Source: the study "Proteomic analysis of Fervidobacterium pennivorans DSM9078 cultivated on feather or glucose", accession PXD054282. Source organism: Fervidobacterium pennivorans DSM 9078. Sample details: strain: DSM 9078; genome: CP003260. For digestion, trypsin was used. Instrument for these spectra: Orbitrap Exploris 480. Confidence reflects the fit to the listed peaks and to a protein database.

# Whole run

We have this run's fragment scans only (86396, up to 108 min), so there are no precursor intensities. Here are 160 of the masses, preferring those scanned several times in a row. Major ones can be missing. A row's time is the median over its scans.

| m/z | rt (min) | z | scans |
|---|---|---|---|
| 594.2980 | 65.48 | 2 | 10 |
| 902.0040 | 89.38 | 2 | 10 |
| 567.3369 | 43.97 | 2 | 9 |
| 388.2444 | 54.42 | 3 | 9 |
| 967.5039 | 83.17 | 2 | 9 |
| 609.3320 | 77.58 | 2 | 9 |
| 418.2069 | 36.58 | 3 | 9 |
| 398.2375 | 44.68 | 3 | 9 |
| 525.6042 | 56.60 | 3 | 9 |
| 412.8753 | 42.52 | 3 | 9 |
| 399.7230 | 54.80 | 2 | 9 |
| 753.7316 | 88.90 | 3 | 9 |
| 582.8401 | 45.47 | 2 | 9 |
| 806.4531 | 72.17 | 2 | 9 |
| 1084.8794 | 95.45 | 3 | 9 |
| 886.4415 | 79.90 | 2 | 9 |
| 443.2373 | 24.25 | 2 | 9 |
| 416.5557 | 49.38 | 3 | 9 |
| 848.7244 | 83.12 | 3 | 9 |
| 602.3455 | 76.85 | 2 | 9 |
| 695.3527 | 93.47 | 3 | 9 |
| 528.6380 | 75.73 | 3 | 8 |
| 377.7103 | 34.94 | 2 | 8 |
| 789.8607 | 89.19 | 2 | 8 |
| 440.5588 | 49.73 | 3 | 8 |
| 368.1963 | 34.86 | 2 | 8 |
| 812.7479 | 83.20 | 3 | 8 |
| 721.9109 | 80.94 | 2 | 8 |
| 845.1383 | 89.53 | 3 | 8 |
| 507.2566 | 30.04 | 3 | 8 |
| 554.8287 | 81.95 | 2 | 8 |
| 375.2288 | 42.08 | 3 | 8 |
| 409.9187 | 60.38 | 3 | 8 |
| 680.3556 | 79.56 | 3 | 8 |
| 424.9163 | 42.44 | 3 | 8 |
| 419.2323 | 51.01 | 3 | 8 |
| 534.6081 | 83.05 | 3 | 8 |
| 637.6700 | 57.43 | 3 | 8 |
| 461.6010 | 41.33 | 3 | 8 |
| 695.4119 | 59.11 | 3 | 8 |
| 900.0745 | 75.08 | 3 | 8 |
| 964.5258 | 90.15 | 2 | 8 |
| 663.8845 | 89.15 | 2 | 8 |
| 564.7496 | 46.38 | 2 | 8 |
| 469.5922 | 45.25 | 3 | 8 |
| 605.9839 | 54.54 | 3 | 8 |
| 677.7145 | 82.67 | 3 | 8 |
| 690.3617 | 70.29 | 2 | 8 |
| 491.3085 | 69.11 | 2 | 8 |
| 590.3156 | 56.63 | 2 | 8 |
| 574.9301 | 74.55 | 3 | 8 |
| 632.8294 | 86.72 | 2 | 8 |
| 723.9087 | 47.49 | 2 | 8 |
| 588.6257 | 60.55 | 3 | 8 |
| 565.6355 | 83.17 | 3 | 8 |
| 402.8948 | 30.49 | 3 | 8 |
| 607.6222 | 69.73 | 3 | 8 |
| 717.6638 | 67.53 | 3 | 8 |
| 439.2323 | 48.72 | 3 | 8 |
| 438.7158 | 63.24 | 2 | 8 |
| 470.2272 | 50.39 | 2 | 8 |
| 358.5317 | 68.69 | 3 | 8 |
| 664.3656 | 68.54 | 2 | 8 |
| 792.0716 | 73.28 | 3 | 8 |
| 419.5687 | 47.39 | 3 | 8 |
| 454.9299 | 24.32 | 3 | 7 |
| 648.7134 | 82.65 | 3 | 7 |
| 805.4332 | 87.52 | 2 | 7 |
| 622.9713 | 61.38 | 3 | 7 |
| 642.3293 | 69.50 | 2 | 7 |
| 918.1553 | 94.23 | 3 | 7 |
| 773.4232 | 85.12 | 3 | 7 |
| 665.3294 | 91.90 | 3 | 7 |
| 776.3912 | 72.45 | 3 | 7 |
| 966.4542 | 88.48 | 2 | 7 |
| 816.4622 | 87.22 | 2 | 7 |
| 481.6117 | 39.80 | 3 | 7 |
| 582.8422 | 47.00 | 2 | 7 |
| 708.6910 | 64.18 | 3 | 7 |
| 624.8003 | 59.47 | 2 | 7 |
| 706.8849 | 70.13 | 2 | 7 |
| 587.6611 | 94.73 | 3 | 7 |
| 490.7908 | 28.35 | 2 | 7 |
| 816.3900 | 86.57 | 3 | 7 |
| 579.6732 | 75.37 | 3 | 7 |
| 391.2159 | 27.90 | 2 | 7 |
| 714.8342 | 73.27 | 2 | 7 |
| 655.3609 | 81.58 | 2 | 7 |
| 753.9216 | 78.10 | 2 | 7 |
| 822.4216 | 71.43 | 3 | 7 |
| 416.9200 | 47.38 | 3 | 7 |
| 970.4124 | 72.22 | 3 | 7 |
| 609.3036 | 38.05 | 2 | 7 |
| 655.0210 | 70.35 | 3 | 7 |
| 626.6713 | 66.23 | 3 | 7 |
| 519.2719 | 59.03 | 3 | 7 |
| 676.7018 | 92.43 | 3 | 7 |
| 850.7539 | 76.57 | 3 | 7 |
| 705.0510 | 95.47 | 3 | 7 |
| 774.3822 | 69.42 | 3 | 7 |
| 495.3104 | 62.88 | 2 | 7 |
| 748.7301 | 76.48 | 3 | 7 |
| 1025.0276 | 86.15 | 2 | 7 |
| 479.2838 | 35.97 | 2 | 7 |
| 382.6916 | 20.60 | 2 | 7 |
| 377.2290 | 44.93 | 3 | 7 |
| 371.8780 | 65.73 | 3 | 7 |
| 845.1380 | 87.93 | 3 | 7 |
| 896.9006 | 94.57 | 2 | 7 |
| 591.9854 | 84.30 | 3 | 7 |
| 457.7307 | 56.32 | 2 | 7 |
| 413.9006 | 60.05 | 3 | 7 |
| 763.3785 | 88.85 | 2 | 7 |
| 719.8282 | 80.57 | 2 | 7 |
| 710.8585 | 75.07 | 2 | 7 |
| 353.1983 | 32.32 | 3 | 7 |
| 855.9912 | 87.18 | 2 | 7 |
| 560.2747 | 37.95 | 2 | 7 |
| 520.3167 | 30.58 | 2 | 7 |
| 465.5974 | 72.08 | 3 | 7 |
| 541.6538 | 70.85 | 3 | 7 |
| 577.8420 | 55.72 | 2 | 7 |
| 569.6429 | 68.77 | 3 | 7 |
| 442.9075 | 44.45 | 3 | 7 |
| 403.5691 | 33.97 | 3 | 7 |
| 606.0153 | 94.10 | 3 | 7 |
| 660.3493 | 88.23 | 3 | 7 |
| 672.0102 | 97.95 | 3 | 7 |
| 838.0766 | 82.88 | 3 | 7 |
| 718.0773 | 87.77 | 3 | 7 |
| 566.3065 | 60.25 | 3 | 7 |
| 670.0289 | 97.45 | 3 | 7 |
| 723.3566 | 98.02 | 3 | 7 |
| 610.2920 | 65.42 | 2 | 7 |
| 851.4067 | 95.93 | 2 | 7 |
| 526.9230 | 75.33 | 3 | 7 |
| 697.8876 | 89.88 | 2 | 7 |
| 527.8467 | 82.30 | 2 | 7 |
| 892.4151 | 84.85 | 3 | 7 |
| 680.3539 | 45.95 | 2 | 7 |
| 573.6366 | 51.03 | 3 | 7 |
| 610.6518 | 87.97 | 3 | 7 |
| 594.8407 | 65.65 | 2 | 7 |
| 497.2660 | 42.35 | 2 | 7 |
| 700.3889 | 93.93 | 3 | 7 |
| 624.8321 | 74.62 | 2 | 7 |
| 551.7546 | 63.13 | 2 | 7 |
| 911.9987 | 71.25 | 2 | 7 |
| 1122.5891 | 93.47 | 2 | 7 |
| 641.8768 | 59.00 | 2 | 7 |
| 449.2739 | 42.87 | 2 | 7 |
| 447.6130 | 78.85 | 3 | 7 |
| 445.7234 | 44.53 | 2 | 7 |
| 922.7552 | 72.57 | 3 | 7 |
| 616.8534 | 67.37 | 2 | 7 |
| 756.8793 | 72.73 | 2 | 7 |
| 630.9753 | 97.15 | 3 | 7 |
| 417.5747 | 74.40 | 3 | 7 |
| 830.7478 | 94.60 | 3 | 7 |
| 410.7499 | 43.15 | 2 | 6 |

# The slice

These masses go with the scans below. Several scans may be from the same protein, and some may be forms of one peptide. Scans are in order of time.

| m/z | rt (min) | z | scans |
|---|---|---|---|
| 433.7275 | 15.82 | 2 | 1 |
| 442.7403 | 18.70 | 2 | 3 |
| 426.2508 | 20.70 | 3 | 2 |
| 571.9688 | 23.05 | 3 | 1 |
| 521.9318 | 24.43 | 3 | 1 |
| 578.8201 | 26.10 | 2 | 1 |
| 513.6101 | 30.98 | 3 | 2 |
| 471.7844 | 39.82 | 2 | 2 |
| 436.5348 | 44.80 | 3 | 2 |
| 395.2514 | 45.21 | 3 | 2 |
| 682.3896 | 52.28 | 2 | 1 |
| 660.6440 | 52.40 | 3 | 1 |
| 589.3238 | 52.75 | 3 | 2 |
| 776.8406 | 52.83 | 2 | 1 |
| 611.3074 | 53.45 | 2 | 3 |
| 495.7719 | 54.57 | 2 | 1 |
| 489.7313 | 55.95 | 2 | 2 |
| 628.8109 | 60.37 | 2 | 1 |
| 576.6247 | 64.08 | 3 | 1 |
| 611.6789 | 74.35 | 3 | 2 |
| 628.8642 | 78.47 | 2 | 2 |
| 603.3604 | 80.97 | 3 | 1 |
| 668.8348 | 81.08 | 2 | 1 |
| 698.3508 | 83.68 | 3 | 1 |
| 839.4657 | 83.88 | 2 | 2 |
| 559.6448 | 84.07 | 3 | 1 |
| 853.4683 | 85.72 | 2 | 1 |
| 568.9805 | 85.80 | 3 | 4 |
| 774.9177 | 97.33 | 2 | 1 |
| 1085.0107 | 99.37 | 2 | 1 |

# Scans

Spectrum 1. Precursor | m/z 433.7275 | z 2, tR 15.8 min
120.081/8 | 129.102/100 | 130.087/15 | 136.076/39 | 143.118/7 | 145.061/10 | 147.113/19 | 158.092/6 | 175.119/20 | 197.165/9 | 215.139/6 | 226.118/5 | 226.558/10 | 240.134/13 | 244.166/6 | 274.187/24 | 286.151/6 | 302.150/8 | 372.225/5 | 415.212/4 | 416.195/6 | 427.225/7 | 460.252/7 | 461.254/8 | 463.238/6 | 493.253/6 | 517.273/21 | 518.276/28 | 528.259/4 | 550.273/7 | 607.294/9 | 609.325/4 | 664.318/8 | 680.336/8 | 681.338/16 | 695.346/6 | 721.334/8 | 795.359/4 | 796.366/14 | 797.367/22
Identified fragments: 147.113 = y1; 129.102 = y1-H2O; 130.087 = y1-NH3; 721.334 = y6-NH3
Rank 1: KVMDM[Oxidation]VK, unlikely, 30%; or KVM[Oxidation]DMVK, unlikely, 25%; or something unlisted, possible, 45%
Too few site-determining ions to place the modification firmly.

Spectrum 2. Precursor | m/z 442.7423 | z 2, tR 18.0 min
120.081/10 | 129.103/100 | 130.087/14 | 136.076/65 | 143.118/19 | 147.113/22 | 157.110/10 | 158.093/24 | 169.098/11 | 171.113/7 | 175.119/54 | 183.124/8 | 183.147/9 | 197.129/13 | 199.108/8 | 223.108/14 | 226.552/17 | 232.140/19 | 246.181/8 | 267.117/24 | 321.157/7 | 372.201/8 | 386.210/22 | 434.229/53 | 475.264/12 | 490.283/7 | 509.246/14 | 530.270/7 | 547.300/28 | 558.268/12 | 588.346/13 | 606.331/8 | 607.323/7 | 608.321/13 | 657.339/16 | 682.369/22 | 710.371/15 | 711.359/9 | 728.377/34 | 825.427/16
Identified fragments: 175.119 = y1; 558.268 = y4; 657.339 = y5; 728.377 = y6; 490.283 = b4; 547.300 = b5; 710.371 = b6; 157.110 = y1-H2O; 158.093 = y1-NH3; 321.157 = y2-NH3; 711.359 = y6-NH3; 530.270 = b5-NH3; 682.369 = a6; 434.229 = parent-NH3²⁺; 143.118 = internal AV-CO; 171.113 = internal AV; 136.076 = imm. Y
Rank 1: RAVYGYR, confident, 99%

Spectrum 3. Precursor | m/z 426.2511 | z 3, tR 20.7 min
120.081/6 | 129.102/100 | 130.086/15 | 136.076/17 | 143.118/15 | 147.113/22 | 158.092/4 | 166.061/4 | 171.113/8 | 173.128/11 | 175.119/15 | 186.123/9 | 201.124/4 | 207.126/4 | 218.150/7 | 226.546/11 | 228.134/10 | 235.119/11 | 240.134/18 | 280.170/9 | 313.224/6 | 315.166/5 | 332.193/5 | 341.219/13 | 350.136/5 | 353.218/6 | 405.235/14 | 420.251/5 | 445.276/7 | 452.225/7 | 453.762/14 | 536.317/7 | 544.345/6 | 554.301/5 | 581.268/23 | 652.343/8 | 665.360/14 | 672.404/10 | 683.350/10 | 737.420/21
Identified fragments: 147.113 = y1; 218.150 = y2; 332.193 = y3; 445.276 = y4; 544.345 = y5; 672.404 = y6; 405.235 = y7²⁺; 453.762 = y8²⁺; 129.102 = y1-H2O; 130.086 = y1-NH3; 201.124 = y2-NH3; 315.166 = y3-NH3; 240.134 = b2-H2O; 353.218 = b3-H2O; 420.251 = parent-H2O³⁺; 341.219 = internal QVL
Rank 1: EKIPHQVLNAK, confident, 99%

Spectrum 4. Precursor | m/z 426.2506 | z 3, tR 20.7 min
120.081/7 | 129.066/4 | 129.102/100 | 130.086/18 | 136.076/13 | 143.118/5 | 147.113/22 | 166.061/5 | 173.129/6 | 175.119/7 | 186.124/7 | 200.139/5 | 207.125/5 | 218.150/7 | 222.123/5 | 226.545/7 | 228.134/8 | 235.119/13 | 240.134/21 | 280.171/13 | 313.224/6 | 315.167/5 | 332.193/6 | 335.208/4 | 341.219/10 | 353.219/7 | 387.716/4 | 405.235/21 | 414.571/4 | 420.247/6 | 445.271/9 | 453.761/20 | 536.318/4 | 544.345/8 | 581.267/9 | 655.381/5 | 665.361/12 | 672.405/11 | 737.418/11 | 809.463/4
Same precursor as scan 3 and at about the same time. The peaks in common include scan 3's y1, y2, y3, y5, y6, y7²⁺ and y8²⁺.
Identified fragments: 147.113 = y1; 218.150 = y2; 332.193 = y3; 544.345 = y5; 672.405 = y6; 809.463 = y7; 405.235 = y7²⁺; 453.761 = y8²⁺; 129.102 = y1-H2O; 130.086 = y1-NH3; 200.139 = y2-H2O; 315.167 = y3-NH3; 655.381 = y6-NH3; 240.134 = b2-H2O; 353.219 = b3-H2O; 420.247 = parent-H2O³⁺; 341.219 = internal QVL
Rank 1: EKIPHQVLNAK, confident, 99%

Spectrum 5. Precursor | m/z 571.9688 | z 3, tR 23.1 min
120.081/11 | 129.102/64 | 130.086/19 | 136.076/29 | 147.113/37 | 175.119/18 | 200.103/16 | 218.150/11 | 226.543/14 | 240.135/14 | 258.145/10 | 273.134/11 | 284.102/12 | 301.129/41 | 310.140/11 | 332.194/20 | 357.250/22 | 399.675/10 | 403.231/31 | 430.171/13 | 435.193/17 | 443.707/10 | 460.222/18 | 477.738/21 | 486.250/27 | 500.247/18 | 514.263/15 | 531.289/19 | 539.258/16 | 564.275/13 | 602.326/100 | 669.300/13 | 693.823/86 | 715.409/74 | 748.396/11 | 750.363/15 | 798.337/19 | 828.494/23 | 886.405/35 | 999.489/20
Identified fragments: 147.113 = y1; 332.194 = y3; 403.231 = y4; 531.289 = y5; 602.326 = y6; 715.409 = y7; 828.494 = y8; 301.129 = b2; 430.171 = b3; 886.405 = b7; 443.707 = b7²⁺; 999.489 = b8; 500.247 = b8²⁺; 129.102 = y1-H2O; 130.086 = y1-NH3; 258.145 = y2-NH3; 514.263 = y5-NH3; 669.300 = b5-H2O; 435.193 = b7-NH3²⁺; 273.134 = a2; 200.103 = internal AQ; 136.076 = imm. Y
Rank 1: YHEKEAQIIAQAGQK, confident, 99%

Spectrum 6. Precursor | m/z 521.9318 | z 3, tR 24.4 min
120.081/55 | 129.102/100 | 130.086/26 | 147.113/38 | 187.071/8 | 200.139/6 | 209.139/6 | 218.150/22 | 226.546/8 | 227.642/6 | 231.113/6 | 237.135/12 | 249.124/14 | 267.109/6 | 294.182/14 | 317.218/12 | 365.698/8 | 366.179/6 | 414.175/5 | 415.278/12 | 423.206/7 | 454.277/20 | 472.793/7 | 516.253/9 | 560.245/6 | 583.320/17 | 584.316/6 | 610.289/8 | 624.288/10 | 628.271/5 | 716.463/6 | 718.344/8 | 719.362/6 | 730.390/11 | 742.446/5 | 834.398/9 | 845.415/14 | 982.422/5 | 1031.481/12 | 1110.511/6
Identified fragments: 147.113 = y1; 218.150 = y2; 317.218 = y3; 454.277 = y4; 227.642 = y4²⁺; 583.320 = y5; 730.390 = y6; 365.698 = y6²⁺; 845.415 = y7; 1031.481 = y9; 718.344 = y12²⁺; 129.102 = b2²⁺; 834.398 = b7; 1110.511 = b9; 624.288 = b10²⁺; 130.086 = y1-NH3; 200.139 = y2-H2O; 187.071 = internal GE; 209.139 = internal HV-CO; 237.135 = internal HV; 267.109 = internal EH; 366.179 = internal EHV; 414.175 = internal FEH; 120.081 = imm. F
Rank 1: KKEFGEDFEHVAK, confident, 99%

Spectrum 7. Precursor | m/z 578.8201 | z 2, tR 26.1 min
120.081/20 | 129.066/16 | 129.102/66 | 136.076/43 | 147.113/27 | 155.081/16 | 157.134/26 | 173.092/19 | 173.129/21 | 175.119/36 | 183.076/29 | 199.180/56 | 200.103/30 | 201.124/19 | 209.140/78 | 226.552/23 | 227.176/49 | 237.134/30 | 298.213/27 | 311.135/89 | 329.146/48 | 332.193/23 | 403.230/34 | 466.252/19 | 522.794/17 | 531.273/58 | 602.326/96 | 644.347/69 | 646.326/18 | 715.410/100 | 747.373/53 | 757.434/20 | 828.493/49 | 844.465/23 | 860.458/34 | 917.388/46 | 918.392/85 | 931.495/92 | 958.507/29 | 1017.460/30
Relative to scan 5, the neutral mass is about 557.26 Da lighter. Recurring here: scan 5's y1, y3, y4, y6, y7 and y8. Shifted by that mass: that scan's b7 to 329.146 (b3 here).
Identified fragments: 147.113 = y1; 332.193 = y3; 403.230 = y4; 602.326 = y6; 715.410 = y7; 828.493 = y8; 329.146 = b3; 129.102 = y1-H2O; 183.076 = b2-H2O; 311.135 = b3-H2O; 173.092 = a2; 298.213 = internal IIA
Rank 1: EAQIIAQAGQK, confident, 99%

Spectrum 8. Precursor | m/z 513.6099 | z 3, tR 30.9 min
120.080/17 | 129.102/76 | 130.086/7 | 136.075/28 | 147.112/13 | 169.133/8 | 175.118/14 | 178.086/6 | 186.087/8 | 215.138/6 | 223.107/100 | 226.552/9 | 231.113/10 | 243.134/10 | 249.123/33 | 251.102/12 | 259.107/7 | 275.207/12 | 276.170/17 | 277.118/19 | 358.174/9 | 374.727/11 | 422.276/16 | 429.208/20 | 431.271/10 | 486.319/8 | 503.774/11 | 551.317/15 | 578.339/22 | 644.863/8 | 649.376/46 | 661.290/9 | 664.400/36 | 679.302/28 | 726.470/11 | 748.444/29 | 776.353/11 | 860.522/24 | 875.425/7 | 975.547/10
Identified fragments: 147.112 = y1; 275.207 = y2; 422.276 = y3; 551.317 = y4; 664.400 = y5; 860.522 = y7; 975.547 = y8; 644.863 = y11²⁺; 251.102 = b2; 679.302 = b6; 776.353 = b7; 875.425 = b8; 129.102 = y1-H2O; 130.086 = y1-NH3; 661.290 = b6-H2O; 429.208 = b8-H2O²⁺; 223.107 = a2; 186.087 = internal GQ; 215.138 = internal LE-CO; 243.134 = internal LE; 249.123 = internal EF-CO; 259.107 = internal EF-H2O; 276.170 = internal FK; 277.118 = internal EF; 120.080 = imm. F; 136.075 = imm. Y
Rank 1: SYGQKDPVLEFKK, confident, 99%

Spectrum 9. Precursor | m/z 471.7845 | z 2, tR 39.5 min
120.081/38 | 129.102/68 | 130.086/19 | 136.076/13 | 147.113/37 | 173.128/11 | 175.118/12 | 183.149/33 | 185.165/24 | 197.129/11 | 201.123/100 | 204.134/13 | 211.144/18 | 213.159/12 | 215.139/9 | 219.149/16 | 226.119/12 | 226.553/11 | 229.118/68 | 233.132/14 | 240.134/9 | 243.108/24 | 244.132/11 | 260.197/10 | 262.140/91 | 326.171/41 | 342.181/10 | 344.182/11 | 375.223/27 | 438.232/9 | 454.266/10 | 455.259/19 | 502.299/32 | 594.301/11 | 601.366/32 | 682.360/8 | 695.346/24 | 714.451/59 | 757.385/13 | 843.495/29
Identified fragments: 147.113 = y1; 260.197 = y2; 502.299 = y4; 601.366 = y5; 714.451 = y6; 843.495 = y7; 229.118 = b2; 129.102 = y1-H2O; 130.086 = y1-NH3; 201.123 = a2; 455.259 = internal LVNQ
Rank 1: VELVNQIK, confident, 99%

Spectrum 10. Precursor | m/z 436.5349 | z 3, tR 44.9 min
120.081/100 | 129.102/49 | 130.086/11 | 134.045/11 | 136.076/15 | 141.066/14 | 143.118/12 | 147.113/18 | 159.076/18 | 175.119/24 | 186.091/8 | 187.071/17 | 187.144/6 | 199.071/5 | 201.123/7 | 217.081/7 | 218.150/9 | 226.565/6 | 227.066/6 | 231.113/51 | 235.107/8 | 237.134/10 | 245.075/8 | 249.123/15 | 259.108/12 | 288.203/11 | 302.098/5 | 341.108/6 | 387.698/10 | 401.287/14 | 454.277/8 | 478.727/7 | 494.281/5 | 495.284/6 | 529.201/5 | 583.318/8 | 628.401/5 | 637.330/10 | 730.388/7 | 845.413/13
Against scan 6, this peptide measures about 256.19 Da lighter. Shared peaks include that scan's y1, y2, y4, y5, y6 and y7.
Identified fragments: 147.113 = y1; 218.150 = y2; 454.277 = y4; 583.318 = y5; 730.388 = y6; 845.413 = y7; 129.102 = y1-H2O; 130.086 = y1-NH3; 201.123 = y2-NH3; 478.727 = y8-H2O²⁺; 259.108 = b2-H2O; 249.123 = a2; 302.098 = internal GED; 529.201 = internal DFEH; 120.081 = imm. F
Rank 1: EFGEDFEHVAK, confident, 99%

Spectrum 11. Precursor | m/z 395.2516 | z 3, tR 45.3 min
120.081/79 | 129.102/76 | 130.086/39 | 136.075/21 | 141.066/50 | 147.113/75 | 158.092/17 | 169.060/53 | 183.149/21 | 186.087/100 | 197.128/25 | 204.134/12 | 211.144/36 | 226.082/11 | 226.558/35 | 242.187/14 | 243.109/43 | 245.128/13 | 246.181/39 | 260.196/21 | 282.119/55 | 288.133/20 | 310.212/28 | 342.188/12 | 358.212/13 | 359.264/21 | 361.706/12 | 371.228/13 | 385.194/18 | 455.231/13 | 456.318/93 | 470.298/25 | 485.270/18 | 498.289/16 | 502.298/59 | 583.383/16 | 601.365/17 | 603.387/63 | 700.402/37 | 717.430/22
Compared with scan 9, this peptide measures about 241.18 Da heavier. Recurring here: that scan's y1, y2, y4 and y5. Shifted by that mass: that scan's b2 to 470.298 (b4 here).
Identified fragments: 147.113 = y1; 260.196 = y2; 502.298 = y4; 601.365 = y5; 242.187 = b2; 470.298 = b4; 583.383 = b5; 129.102 = y1-H2O; 130.086 = y1-NH3; 371.228 = y3-NH3; 485.270 = y4-NH3
Rank 1: LKVELVNQIK, confident, 99%
Probably mixed in: ANFPLVK, charge 2, m/z 394.74; its peaks: 186.087 = b2; 246.181 = y2; 359.264 = y3; 456.318 = y4; 603.387 = y5; 717.430 = y6

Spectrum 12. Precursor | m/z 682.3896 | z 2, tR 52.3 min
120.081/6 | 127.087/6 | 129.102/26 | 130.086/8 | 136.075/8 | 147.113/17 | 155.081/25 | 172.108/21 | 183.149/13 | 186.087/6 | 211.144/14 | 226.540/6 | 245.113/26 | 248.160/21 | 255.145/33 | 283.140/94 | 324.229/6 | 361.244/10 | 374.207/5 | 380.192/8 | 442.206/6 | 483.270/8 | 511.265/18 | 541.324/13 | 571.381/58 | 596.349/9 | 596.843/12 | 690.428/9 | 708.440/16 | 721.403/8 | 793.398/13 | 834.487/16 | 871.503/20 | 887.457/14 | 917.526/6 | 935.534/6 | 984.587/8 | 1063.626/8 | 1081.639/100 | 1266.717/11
Identified fragments: 147.113 = y1; 248.160 = y2; 361.244 = y3; 571.381 = y5; 708.440 = y6; 871.503 = y7; 984.587 = y8; 1081.639 = y9; 541.324 = y9²⁺; 1266.717 = y11; 155.081 = b2; 283.140 = b3; 380.192 = b4; 793.398 = b7; 129.102 = y1-H2O; 130.086 = y1-NH3; 690.428 = y6-H2O; 1063.626 = y9-H2O; 596.349 = y10-H2O²⁺; 596.843 = y10-NH3²⁺; 127.087 = a2; 255.145 = a3; 183.149 = internal PI-CO; 186.087 = internal GQ; 211.144 = internal PI; 324.229 = internal PLL; 374.207 = internal PIY; 511.265 = internal PIYH; 721.403 = internal PIYHPL; 136.075 = imm. Y
Rank 1: PGQPIYHPLLTK, confident, 99%

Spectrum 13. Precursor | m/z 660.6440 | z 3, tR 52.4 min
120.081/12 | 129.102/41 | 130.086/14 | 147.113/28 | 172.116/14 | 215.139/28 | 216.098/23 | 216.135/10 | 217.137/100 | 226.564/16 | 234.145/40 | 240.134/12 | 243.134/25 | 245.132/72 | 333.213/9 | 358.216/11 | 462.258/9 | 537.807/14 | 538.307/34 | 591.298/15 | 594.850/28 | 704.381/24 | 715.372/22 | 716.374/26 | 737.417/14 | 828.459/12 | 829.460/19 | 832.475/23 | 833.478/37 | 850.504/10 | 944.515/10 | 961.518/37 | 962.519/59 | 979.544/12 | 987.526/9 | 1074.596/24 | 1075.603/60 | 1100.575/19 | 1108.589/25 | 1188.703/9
Identified fragments: 147.113 = y1; 1100.575 = y9; 243.134 = b2; 129.102 = y1-H2O; 130.086 = y1-NH3; 215.139 = a2; 120.081 = imm. F
Rank 1: LEEFC[Carbamidomethyl]SNPEWNKEGLK, possible, 60%; or something unlisted, possible, 40%

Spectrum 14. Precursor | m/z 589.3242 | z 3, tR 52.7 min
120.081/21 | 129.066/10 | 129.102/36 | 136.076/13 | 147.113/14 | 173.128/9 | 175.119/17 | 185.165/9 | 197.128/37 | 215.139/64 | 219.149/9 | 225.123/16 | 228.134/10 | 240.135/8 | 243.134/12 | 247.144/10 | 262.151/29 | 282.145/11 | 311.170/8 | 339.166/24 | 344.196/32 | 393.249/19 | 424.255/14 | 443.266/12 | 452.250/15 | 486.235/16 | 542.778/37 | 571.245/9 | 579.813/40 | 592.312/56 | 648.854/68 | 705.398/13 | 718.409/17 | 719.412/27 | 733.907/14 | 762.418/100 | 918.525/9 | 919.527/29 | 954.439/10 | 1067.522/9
Identified fragments: 175.119 = y1; 262.151 = y2; 486.235 = y8²⁺; 542.778 = y9²⁺; 592.312 = y10²⁺; 648.854 = y11²⁺; 705.398 = y12²⁺; 733.907 = y13²⁺; 762.418 = y14²⁺; 243.134 = b2; 954.439 = y8-NH3; 1067.522 = y9-NH3; 225.123 = b2-H2O; 282.145 = b3-H2O; 339.166 = b4-H2O; 452.250 = b5-H2O; 215.139 = a2; 228.134 = internal LGG
Rank 1: ELGGLLVIGTERHESR, confident, 99%

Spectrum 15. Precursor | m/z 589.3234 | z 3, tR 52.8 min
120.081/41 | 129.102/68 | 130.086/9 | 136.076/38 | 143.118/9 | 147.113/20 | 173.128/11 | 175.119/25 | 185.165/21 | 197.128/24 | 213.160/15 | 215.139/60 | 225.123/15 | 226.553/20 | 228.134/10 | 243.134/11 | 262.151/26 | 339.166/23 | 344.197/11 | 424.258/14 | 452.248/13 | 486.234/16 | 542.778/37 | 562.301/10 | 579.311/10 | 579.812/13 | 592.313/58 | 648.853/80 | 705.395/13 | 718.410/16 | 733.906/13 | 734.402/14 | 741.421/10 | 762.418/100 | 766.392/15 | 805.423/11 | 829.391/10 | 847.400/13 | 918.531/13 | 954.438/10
The same precursor as scan 14 and at about the same time. The peaks in common include that scan's y2, y8²⁺, y9²⁺, y10²⁺, y11²⁺, y12²⁺, y13²⁺ and y14²⁺.
Identified fragments: 175.119 = y1; 262.151 = y2; 486.234 = y8²⁺; 542.778 = y9²⁺; 592.313 = y10²⁺; 648.853 = y11²⁺; 705.395 = y12²⁺; 733.906 = y13²⁺; 762.418 = y14²⁺; 243.134 = b2; 954.438 = y8-NH3; 225.123 = b2-H2O; 339.166 = b4-H2O; 452.248 = b5-H2O; 215.139 = a2; 185.165 = internal LV-CO; 213.160 = internal LV; 228.134 = internal LGG; 734.402 = y13²⁺+i
Rank 1: ELGGLLVIGTERHESR, confident, 99%

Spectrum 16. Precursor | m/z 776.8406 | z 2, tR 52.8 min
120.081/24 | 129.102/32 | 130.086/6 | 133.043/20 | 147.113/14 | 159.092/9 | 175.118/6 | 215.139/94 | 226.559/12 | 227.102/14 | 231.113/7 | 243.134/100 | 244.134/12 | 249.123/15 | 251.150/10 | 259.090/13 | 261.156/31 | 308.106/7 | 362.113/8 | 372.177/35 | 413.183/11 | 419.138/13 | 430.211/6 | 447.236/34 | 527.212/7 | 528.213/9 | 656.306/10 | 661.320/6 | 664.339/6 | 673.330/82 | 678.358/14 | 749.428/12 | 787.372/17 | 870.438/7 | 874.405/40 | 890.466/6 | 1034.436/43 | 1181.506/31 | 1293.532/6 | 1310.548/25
Identified fragments: 147.113 = y1; 261.156 = y2; 447.236 = y3; 673.330 = y5; 787.372 = y6; 874.405 = y7; 1034.436 = y8; 1181.506 = y9; 1310.548 = y10; 243.134 = b2; 372.177 = b3; 129.102 = y1-H2O; 130.086 = y1-NH3; 430.211 = y3-NH3; 656.306 = y5-NH3; 1293.532 = y10-NH3; 215.139 = a2; 227.102 = internal PE; 308.106 = internal FC[Carbamidomethyl]; 362.113 = internal C[Carbamidomethyl]SN; 413.183 = internal PEW; 120.081 = imm. F; 133.043 = imm. C(cam); 159.092 = imm. W
Rank 1: LEEFC[Carbamidomethyl]SNPEWNK, confident, 99%

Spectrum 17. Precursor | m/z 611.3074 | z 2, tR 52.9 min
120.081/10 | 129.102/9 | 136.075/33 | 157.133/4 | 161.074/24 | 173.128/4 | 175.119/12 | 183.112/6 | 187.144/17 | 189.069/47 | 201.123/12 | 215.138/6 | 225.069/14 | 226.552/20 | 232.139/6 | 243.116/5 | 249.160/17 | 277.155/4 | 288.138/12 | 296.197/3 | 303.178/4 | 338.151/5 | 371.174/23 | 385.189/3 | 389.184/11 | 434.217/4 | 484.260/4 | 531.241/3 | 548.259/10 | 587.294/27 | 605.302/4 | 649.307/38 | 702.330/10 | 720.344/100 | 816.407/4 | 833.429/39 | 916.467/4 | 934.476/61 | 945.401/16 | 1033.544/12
Identified fragments: 175.119 = y1; 232.139 = y2; 303.178 = y3; 434.217 = y4; 548.259 = y5; 649.307 = y6; 720.344 = y7; 833.429 = y8; 934.476 = y9; 1033.544 = y10; 189.069 = b2; 288.138 = b3; 389.184 = b4; 702.330 = y7-H2O; 816.407 = y8-NH3; 916.467 = y9-H2O; 371.174 = b4-H2O; 484.260 = b5-H2O; 161.074 = a2; 173.128 = internal VT-CO; 183.112 = internal VT-H2O; 187.144 = internal TI-CO; 201.123 = internal VT; 215.138 = internal TI
Rank 1: GMVTIATNMAGR, confident, 99%

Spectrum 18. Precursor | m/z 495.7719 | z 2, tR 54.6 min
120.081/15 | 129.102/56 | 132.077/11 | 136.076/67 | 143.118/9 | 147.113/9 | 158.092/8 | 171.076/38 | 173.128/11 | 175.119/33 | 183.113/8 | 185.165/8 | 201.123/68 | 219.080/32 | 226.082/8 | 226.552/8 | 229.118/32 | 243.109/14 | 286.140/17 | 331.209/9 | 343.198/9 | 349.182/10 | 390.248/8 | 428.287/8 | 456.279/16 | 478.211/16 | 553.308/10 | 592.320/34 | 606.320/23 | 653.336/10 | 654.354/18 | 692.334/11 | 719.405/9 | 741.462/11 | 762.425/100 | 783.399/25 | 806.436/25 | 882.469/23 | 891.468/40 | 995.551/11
Identified fragments: 175.119 = y1; 331.209 = y3; 592.320 = y5; 762.425 = y7; 891.468 = y8; 229.118 = b2; 286.140 = b3; 158.092 = y1-NH3; 201.123 = a2; 120.081 = imm. F
Rank 1: VEGINFGVR, confident, 99%
Probably mixed in: DMNQLVETYSKR, charge 3, m/z 495.24; its peaks: 390.248 = y3; 553.308 = y4; 654.354 = y5; 783.399 = y6; 882.469 = y7; 995.551 = y8

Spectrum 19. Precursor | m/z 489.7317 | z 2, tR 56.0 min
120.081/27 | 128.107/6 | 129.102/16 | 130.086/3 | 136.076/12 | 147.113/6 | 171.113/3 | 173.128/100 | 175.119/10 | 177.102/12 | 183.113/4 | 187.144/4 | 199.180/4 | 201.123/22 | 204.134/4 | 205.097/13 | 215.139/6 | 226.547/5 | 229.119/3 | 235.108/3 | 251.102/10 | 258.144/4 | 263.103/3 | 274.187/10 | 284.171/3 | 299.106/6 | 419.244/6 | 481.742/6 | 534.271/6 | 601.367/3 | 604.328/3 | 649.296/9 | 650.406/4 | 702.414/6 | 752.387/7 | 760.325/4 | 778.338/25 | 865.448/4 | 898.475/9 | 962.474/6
Identified fragments: 175.119 = y1; 419.244 = y3; 534.271 = y4; 649.296 = y5; 778.338 = y6; 201.123 = b2; 760.325 = y6-H2O; 183.113 = b2-H2O; 173.128 = a2; 229.119 = internal DL
Rank 1: SLEDDLMR, confident, 99%

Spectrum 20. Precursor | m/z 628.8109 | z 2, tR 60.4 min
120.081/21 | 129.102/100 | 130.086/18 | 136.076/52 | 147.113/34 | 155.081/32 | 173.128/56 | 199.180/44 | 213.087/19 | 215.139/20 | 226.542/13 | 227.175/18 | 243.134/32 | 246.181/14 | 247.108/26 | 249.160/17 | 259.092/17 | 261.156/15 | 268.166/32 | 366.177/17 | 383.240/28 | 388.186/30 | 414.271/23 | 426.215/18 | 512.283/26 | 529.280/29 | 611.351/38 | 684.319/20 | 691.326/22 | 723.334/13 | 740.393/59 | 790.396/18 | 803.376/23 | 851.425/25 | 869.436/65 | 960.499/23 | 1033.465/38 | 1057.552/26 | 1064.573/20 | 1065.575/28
Identified fragments: 147.113 = y1; 246.181 = y2; 383.240 = y3; 512.283 = y4; 611.351 = y5; 740.393 = y6; 869.436 = y7; 388.186 = b3; 129.102 = y1-H2O; 130.086 = y1-NH3; 851.425 = y7-H2O; 426.215 = y7-H2O²⁺; 247.108 = a2; 366.177 = internal VEH; 136.076 = imm. Y
Rank 1: [Gln->pyro-Glu]-QYLEEVEHVK, confident, 99%

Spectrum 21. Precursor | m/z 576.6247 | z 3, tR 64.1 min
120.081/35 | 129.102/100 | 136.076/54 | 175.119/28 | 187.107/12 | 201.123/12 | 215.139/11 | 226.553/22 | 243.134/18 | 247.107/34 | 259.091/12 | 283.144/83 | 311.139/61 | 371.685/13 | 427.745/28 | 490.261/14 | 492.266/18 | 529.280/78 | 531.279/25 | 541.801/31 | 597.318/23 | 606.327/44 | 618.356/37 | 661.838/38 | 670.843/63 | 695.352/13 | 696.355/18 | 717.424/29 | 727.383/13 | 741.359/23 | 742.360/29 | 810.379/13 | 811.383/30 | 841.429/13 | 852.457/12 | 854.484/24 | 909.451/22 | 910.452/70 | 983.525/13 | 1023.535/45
Against scan 20, this peptide measures about 471.25 Da heavier. Moved by the same mass: scan 20's y1 to 618.356 (y5 here), y2 to 717.424 (y6 here), y3 to 854.484 (y7 here), y4 to 983.525 (y8 here).
Identified fragments: 175.119 = y1; 490.261 = y4; 618.356 = y5; 717.424 = y6; 854.484 = y7; 427.745 = y7²⁺; 983.525 = y8; 492.266 = y8²⁺; 541.801 = y9²⁺; 606.327 = y10²⁺; 670.843 = y11²⁺; 727.383 = y12²⁺; 597.318 = y10-H2O²⁺; 661.838 = y11-H2O²⁺; 247.107 = a2; 136.076 = imm. Y
Rank 1: [Gln->pyro-Glu]-QYLEEVEHVKESVR, confident, 99%

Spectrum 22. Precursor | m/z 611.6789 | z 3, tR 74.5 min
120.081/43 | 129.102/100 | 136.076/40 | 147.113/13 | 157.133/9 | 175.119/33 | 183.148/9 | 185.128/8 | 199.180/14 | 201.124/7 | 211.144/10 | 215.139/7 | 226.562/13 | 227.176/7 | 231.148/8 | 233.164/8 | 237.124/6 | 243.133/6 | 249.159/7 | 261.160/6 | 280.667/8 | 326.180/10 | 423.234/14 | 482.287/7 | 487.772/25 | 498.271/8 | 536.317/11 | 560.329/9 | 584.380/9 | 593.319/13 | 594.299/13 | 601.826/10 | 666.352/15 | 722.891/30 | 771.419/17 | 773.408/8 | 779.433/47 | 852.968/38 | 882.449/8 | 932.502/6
Identified fragments: 175.119 = y1; 560.329 = y4; 280.667 = y4²⁺; 487.772 = y8²⁺; 601.826 = y10²⁺; 666.352 = y11²⁺; 722.891 = y12²⁺; 779.433 = y13²⁺; 852.968 = y14²⁺; 593.319 = y10-NH3²⁺; 199.180 = internal LL-CO; 215.139 = internal LE-CO; 227.176 = internal LL; 233.164 = internal FL-CO; 243.133 = internal LE; 261.160 = internal FL; 120.081 = imm. F
Rank 1: KFLLELDSVLDTQRR, confident, 99%

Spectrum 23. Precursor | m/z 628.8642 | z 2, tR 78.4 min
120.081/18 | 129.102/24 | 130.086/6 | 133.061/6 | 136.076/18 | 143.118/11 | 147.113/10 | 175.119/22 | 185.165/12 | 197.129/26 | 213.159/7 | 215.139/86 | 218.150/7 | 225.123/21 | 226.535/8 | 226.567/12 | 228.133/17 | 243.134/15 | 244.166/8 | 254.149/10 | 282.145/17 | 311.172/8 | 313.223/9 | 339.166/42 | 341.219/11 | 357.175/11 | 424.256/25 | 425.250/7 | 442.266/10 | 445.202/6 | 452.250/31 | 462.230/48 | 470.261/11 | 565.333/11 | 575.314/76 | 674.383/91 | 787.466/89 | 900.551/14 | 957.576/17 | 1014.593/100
Identified fragments: 175.119 = y1; 462.230 = y4; 575.314 = y5; 674.383 = y6; 787.466 = y7; 900.551 = y8; 957.576 = y9; 1014.593 = y10; 243.134 = b2; 357.175 = b4; 470.261 = b5; 445.202 = y4-NH3; 442.266 = y8-NH3²⁺; 225.123 = b2-H2O; 282.145 = b3-H2O; 339.166 = b4-H2O; 452.250 = b5-H2O; 565.333 = b6-H2O; 215.139 = a2; 185.165 = internal LV-CO; 213.159 = internal LV; 228.133 = internal LGG; 341.219 = internal LGGL
Rank 1: ELGGLLVIGTER, confident, 99%

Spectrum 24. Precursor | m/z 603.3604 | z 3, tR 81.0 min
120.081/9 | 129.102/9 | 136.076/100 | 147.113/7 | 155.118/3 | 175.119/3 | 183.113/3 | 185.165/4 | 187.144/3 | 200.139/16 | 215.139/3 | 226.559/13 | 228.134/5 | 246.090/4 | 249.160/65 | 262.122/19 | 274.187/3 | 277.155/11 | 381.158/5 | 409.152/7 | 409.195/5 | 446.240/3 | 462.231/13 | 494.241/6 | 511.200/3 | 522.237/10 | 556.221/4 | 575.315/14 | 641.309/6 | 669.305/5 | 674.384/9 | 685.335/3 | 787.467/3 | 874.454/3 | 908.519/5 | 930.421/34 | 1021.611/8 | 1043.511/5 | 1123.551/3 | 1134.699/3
Against scan 23, this peptide measures about 551.35 Da heavier. Recurring here: that scan's y1, y4, y5, y6 and y7. Moved by the same mass: that scan's b4 to 908.519 (b10 here), b5 to 1021.611 (b11 here).
Identified fragments: 175.119 = y1; 462.231 = y4; 575.315 = y5; 674.384 = y6; 787.467 = y7; 908.519 = b10; 1021.611 = b11
Rank 1: LGPGVKELGGLLVIGTER, probable, 90%

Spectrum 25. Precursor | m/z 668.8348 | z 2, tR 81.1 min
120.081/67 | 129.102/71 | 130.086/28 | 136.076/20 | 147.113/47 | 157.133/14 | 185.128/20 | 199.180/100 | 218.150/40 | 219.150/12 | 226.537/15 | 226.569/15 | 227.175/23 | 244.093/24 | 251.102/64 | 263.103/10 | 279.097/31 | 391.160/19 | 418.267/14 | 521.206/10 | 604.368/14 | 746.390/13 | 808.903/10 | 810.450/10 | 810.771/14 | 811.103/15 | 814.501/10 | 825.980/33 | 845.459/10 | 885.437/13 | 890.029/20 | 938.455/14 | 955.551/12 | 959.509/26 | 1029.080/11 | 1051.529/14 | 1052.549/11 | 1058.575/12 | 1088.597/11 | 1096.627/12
Identified fragments: 147.113 = y1; 746.390 = y6; 845.459 = y7; 959.509 = y8; 1058.575 = y9; 279.097 = b2; 129.102 = y1-H2O; 130.086 = y1-NH3; 251.102 = a2; 136.076 = imm. Y
Rank 1: DYVNVDELLEK, confident, 99%

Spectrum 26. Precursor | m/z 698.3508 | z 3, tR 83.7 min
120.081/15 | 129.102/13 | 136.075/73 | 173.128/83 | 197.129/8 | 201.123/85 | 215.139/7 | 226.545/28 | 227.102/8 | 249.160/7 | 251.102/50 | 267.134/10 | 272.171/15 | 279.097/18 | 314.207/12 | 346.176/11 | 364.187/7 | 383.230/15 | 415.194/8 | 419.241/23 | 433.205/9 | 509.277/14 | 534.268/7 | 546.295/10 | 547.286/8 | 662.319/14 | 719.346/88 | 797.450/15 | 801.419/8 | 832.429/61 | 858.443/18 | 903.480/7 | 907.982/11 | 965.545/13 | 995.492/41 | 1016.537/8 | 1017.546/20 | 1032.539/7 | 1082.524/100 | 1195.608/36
Identified fragments: 547.286 = y4; 662.319 = y5; 903.480 = y7; 1032.539 = y8; 801.419 = y13²⁺; 858.443 = y14²⁺; 907.982 = y15²⁺; 279.097 = b2; 129.102 = y1-H2O; 251.102 = a2; 136.075 = imm. Y
Rank 1: DYVNVDELLEKIDDREK, probable, 90%
Probably mixed in: SIISYIGQDFPR, charge 2, m/z 698.37; its peaks: 201.123 = b2; 272.171 = y2; 314.207 = b3; 419.241 = y3; 534.268 = y4; 719.346 = y6; 832.429 = y7; 995.492 = y8; 1082.524 = y9; 1195.608 = y10

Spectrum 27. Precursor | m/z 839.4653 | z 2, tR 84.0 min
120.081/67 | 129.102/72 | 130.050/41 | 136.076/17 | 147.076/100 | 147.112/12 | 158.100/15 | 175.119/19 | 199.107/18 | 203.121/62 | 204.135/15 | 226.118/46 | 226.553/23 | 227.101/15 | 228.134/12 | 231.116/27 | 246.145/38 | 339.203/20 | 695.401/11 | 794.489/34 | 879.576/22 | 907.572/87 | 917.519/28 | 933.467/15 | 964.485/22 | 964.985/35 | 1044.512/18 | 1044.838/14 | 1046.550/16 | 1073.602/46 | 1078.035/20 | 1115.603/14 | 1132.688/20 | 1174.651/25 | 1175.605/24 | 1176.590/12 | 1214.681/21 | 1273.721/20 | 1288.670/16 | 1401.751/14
Identified fragments: 175.119 = y1; 933.467 = y8; 1046.550 = y9; 1175.605 = y10; 1288.670 = y11; 1401.751 = y12; 1273.721 = b11; 120.081 = imm. F
Rank 1: KFLLELDSVLDTQR isolated at M+1, probable, 95%

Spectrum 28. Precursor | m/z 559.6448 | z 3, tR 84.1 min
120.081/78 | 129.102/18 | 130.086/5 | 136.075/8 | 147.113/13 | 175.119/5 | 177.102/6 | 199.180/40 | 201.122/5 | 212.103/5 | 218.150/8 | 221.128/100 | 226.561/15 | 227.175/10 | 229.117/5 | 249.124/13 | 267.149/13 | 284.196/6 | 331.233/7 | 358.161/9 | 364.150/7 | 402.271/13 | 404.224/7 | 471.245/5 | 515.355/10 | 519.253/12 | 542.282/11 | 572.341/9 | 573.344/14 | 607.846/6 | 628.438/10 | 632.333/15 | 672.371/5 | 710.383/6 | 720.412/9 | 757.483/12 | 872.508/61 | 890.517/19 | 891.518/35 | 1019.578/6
Identified fragments: 175.119 = y1; 404.224 = y3; 519.253 = y4; 632.333 = y5; 120.081 = imm. F
Rank 1: KFLLELDSVLDTQR, probable, 90%

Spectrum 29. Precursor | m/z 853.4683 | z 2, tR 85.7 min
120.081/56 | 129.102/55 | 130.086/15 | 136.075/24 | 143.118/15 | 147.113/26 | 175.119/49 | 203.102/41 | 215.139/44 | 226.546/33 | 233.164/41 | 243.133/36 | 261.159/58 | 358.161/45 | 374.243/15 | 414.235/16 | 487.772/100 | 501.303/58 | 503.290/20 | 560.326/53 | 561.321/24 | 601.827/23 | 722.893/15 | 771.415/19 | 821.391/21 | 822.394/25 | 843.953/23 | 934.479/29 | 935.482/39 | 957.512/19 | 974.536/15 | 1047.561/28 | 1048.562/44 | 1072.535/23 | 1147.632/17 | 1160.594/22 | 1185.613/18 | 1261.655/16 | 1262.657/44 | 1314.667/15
Identified fragments: 175.119 = y1; 560.326 = y4; 974.536 = y8; 487.772 = y8²⁺; 601.827 = y10²⁺; 722.893 = y12²⁺; 261.159 = b2; 374.243 = b3; 503.290 = b4; 771.415 = y6-NH3; 957.512 = y8-NH3; 1072.535 = y9-NH3; 1185.613 = y10-NH3; 1314.667 = y11-NH3; 233.164 = a2; 215.139 = internal LE-CO; 243.133 = internal LE; 358.161 = internal ELD; 120.081 = imm. F
Rank 1: FLLELDSVLDTQRR isolated at M+1, probable, 90%

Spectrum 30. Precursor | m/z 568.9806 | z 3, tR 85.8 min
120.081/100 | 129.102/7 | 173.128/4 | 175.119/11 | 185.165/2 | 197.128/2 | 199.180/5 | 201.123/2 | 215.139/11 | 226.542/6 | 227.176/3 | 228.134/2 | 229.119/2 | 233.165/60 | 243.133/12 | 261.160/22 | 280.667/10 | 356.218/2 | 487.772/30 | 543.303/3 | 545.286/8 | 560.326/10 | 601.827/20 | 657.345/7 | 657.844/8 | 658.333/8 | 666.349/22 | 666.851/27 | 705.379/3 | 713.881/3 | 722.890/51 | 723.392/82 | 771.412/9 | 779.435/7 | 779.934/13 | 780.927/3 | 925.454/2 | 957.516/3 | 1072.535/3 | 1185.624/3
Compared with scan 22, the neutral mass is about 128.09 Da lighter. The peaks in common include that scan's y1, y4, y4²⁺, y8²⁺, y10²⁺, y11²⁺, y12²⁺ and y13²⁺.
Identified fragments: 175.119 = y1; 560.326 = y4; 280.667 = y4²⁺; 487.772 = y8²⁺; 545.286 = y9²⁺; 601.827 = y10²⁺; 666.349 = y11²⁺; 722.890 = y12²⁺; 779.435 = y13²⁺; 261.160 = b2; 543.303 = y4-NH3; 657.345 = y5-H2O; 658.333 = y5-NH3; 771.412 = y6-NH3; 957.516 = y8-NH3; 1072.535 = y9-NH3; 1185.624 = y10-NH3; 713.881 = y12-H2O²⁺; 233.165 = a2; 199.180 = internal LL-CO; 201.123 = internal LD-CO; 215.139 = internal LE-CO; 227.176 = internal LL; 229.119 = internal LD; 243.133 = internal LE; 356.218 = internal LLE; 120.081 = imm. F; 666.851 = y11²⁺+i; 723.392 = y12²⁺+i; 779.934 = y13²⁺+i
Rank 1: FLLELDSVLDTQRR, confident, 99%

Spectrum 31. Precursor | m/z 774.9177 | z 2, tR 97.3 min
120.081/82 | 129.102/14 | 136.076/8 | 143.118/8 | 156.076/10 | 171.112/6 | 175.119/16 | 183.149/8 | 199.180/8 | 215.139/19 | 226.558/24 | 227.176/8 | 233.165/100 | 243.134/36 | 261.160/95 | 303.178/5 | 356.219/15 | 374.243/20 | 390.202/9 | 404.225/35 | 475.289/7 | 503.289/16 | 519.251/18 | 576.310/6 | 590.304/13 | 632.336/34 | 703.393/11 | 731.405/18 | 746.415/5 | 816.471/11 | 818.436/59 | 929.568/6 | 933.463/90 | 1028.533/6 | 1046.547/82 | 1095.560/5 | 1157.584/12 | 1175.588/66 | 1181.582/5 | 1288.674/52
Relative to scan 28, the neutral mass is about 128.09 Da lighter. Recurring here: scan 28's y1, y3, y4 and y5.
Identified fragments: 175.119 = y1; 303.178 = y2; 404.225 = y3; 519.251 = y4; 632.336 = y5; 933.463 = y8; 1046.547 = y9; 1175.588 = y10; 1288.674 = y11; 261.160 = b2; 374.243 = b3; 503.289 = b4; 818.436 = b7; 1028.533 = y9-H2O; 1157.584 = y10-H2O; 233.165 = a2; 475.289 = a4; 199.180 = internal LL-CO; 215.139 = internal LE-CO; 227.176 = internal LL; 243.134 = internal LE; 356.219 = internal LLE; 120.081 = imm. F
Rank 1: FLLELDSVLDTQR, confident, 99%

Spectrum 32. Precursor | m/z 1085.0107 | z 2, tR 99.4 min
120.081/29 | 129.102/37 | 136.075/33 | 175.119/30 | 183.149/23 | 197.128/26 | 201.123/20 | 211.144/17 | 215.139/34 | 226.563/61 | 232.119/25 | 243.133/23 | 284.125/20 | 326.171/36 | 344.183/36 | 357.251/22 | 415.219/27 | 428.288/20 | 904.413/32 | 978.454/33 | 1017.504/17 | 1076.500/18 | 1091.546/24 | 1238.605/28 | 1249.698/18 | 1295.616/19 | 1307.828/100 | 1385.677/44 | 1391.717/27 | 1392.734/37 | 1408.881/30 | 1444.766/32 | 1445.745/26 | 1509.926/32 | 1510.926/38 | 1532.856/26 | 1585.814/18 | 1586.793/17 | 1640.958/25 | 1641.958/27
Identified fragments: 175.119 = y1; 978.454 = y8; 1091.546 = y9; 1238.605 = y10; 1385.677 = y11; 1076.500 = parent-NH3²⁺; 120.081 = imm. F
Rank 1: QGDPGESIFFLSLEDDLMR, probable, 90%
Probably mixed in: LTELAMTTPSLGLLLSVAPIK, charge 2, m/z 1084.63; its peaks: 215.139 = b2; 344.183 = b3; 357.251 = y3; 428.288 = y4; 1307.828 = y13; 1408.881 = y14; 1509.926 = y15; 1640.958 = y16

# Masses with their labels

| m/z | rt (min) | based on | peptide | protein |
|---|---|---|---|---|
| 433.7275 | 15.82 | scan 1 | KVMDM[Oxidation]VK (only a guess) | secA, if the peptide is right |
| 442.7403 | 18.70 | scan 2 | RAVYGYR | secA |
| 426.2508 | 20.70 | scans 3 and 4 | EKIPHQVLNAK | secA |
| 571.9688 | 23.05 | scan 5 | YHEKEAQIIAQAGQK | secA |
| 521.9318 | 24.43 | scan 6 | KKEFGEDFEHVAK | secA |
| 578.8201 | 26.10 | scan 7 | EAQIIAQAGQK | secA |
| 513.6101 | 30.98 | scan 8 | SYGQKDPVLEFKK | secA |
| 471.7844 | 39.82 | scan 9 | VELVNQIK | secA |
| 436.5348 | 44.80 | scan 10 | EFGEDFEHVAK | secA |
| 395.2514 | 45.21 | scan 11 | LKVELVNQIK | secA |
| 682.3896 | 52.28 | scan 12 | PGQPIYHPLLTK | secA |
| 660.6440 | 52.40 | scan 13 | LEEFC[Carbamidomethyl]SNPEWNKEGLK (uncertain) | secA, if the peptide is right |
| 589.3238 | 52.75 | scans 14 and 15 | ELGGLLVIGTERHESR | secA |
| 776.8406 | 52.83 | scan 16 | LEEFC[Carbamidomethyl]SNPEWNK | secA |
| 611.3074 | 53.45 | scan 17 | GMVTIATNMAGR | secA |
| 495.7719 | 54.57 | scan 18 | VEGINFGVR | secA |
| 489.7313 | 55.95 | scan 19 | SLEDDLMR | secA |
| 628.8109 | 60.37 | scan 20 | [Gln->pyro-Glu]-QYLEEVEHVK | secA |
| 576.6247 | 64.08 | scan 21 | [Gln->pyro-Glu]-QYLEEVEHVKESVR | secA |
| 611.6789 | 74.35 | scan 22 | KFLLELDSVLDTQRR | secA |
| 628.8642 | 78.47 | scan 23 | ELGGLLVIGTER | secA |
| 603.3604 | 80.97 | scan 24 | LGPGVKELGGLLVIGTER | secA |
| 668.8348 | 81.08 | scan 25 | DYVNVDELLEK | secA |
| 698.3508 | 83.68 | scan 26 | DYVNVDELLEKIDDREK | secA |
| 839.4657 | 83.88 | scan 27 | KFLLELDSVLDTQR isolated at M+1 | secA |
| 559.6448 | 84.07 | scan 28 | KFLLELDSVLDTQR | secA |
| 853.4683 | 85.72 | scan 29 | FLLELDSVLDTQRR isolated at M+1 | secA |
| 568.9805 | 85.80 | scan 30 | FLLELDSVLDTQRR | secA |
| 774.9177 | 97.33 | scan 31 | FLLELDSVLDTQR | secA |
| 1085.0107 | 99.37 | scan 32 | QGDPGESIFFLSLEDDLMR | secA |

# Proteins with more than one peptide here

- Scans 2, 3, 4, 5, 6, 7, 8, 9, 10, 11, 12, 14, 15, 16, 17, 18, 19, 20, 21, 22, 23, 24, 25, 26, 27, 28, 29, 30, 31 and 32: 26 peptides of Protein translocase subunit SecA (secA, H9UDU6). These scans cover residues 502-539, 545-566, 579-597, 615-626, 635-664, 688-699, 711-737, 744-756, 769-782 and 785-797 of its 869 residues. Scans 1 and 13 may belong here too.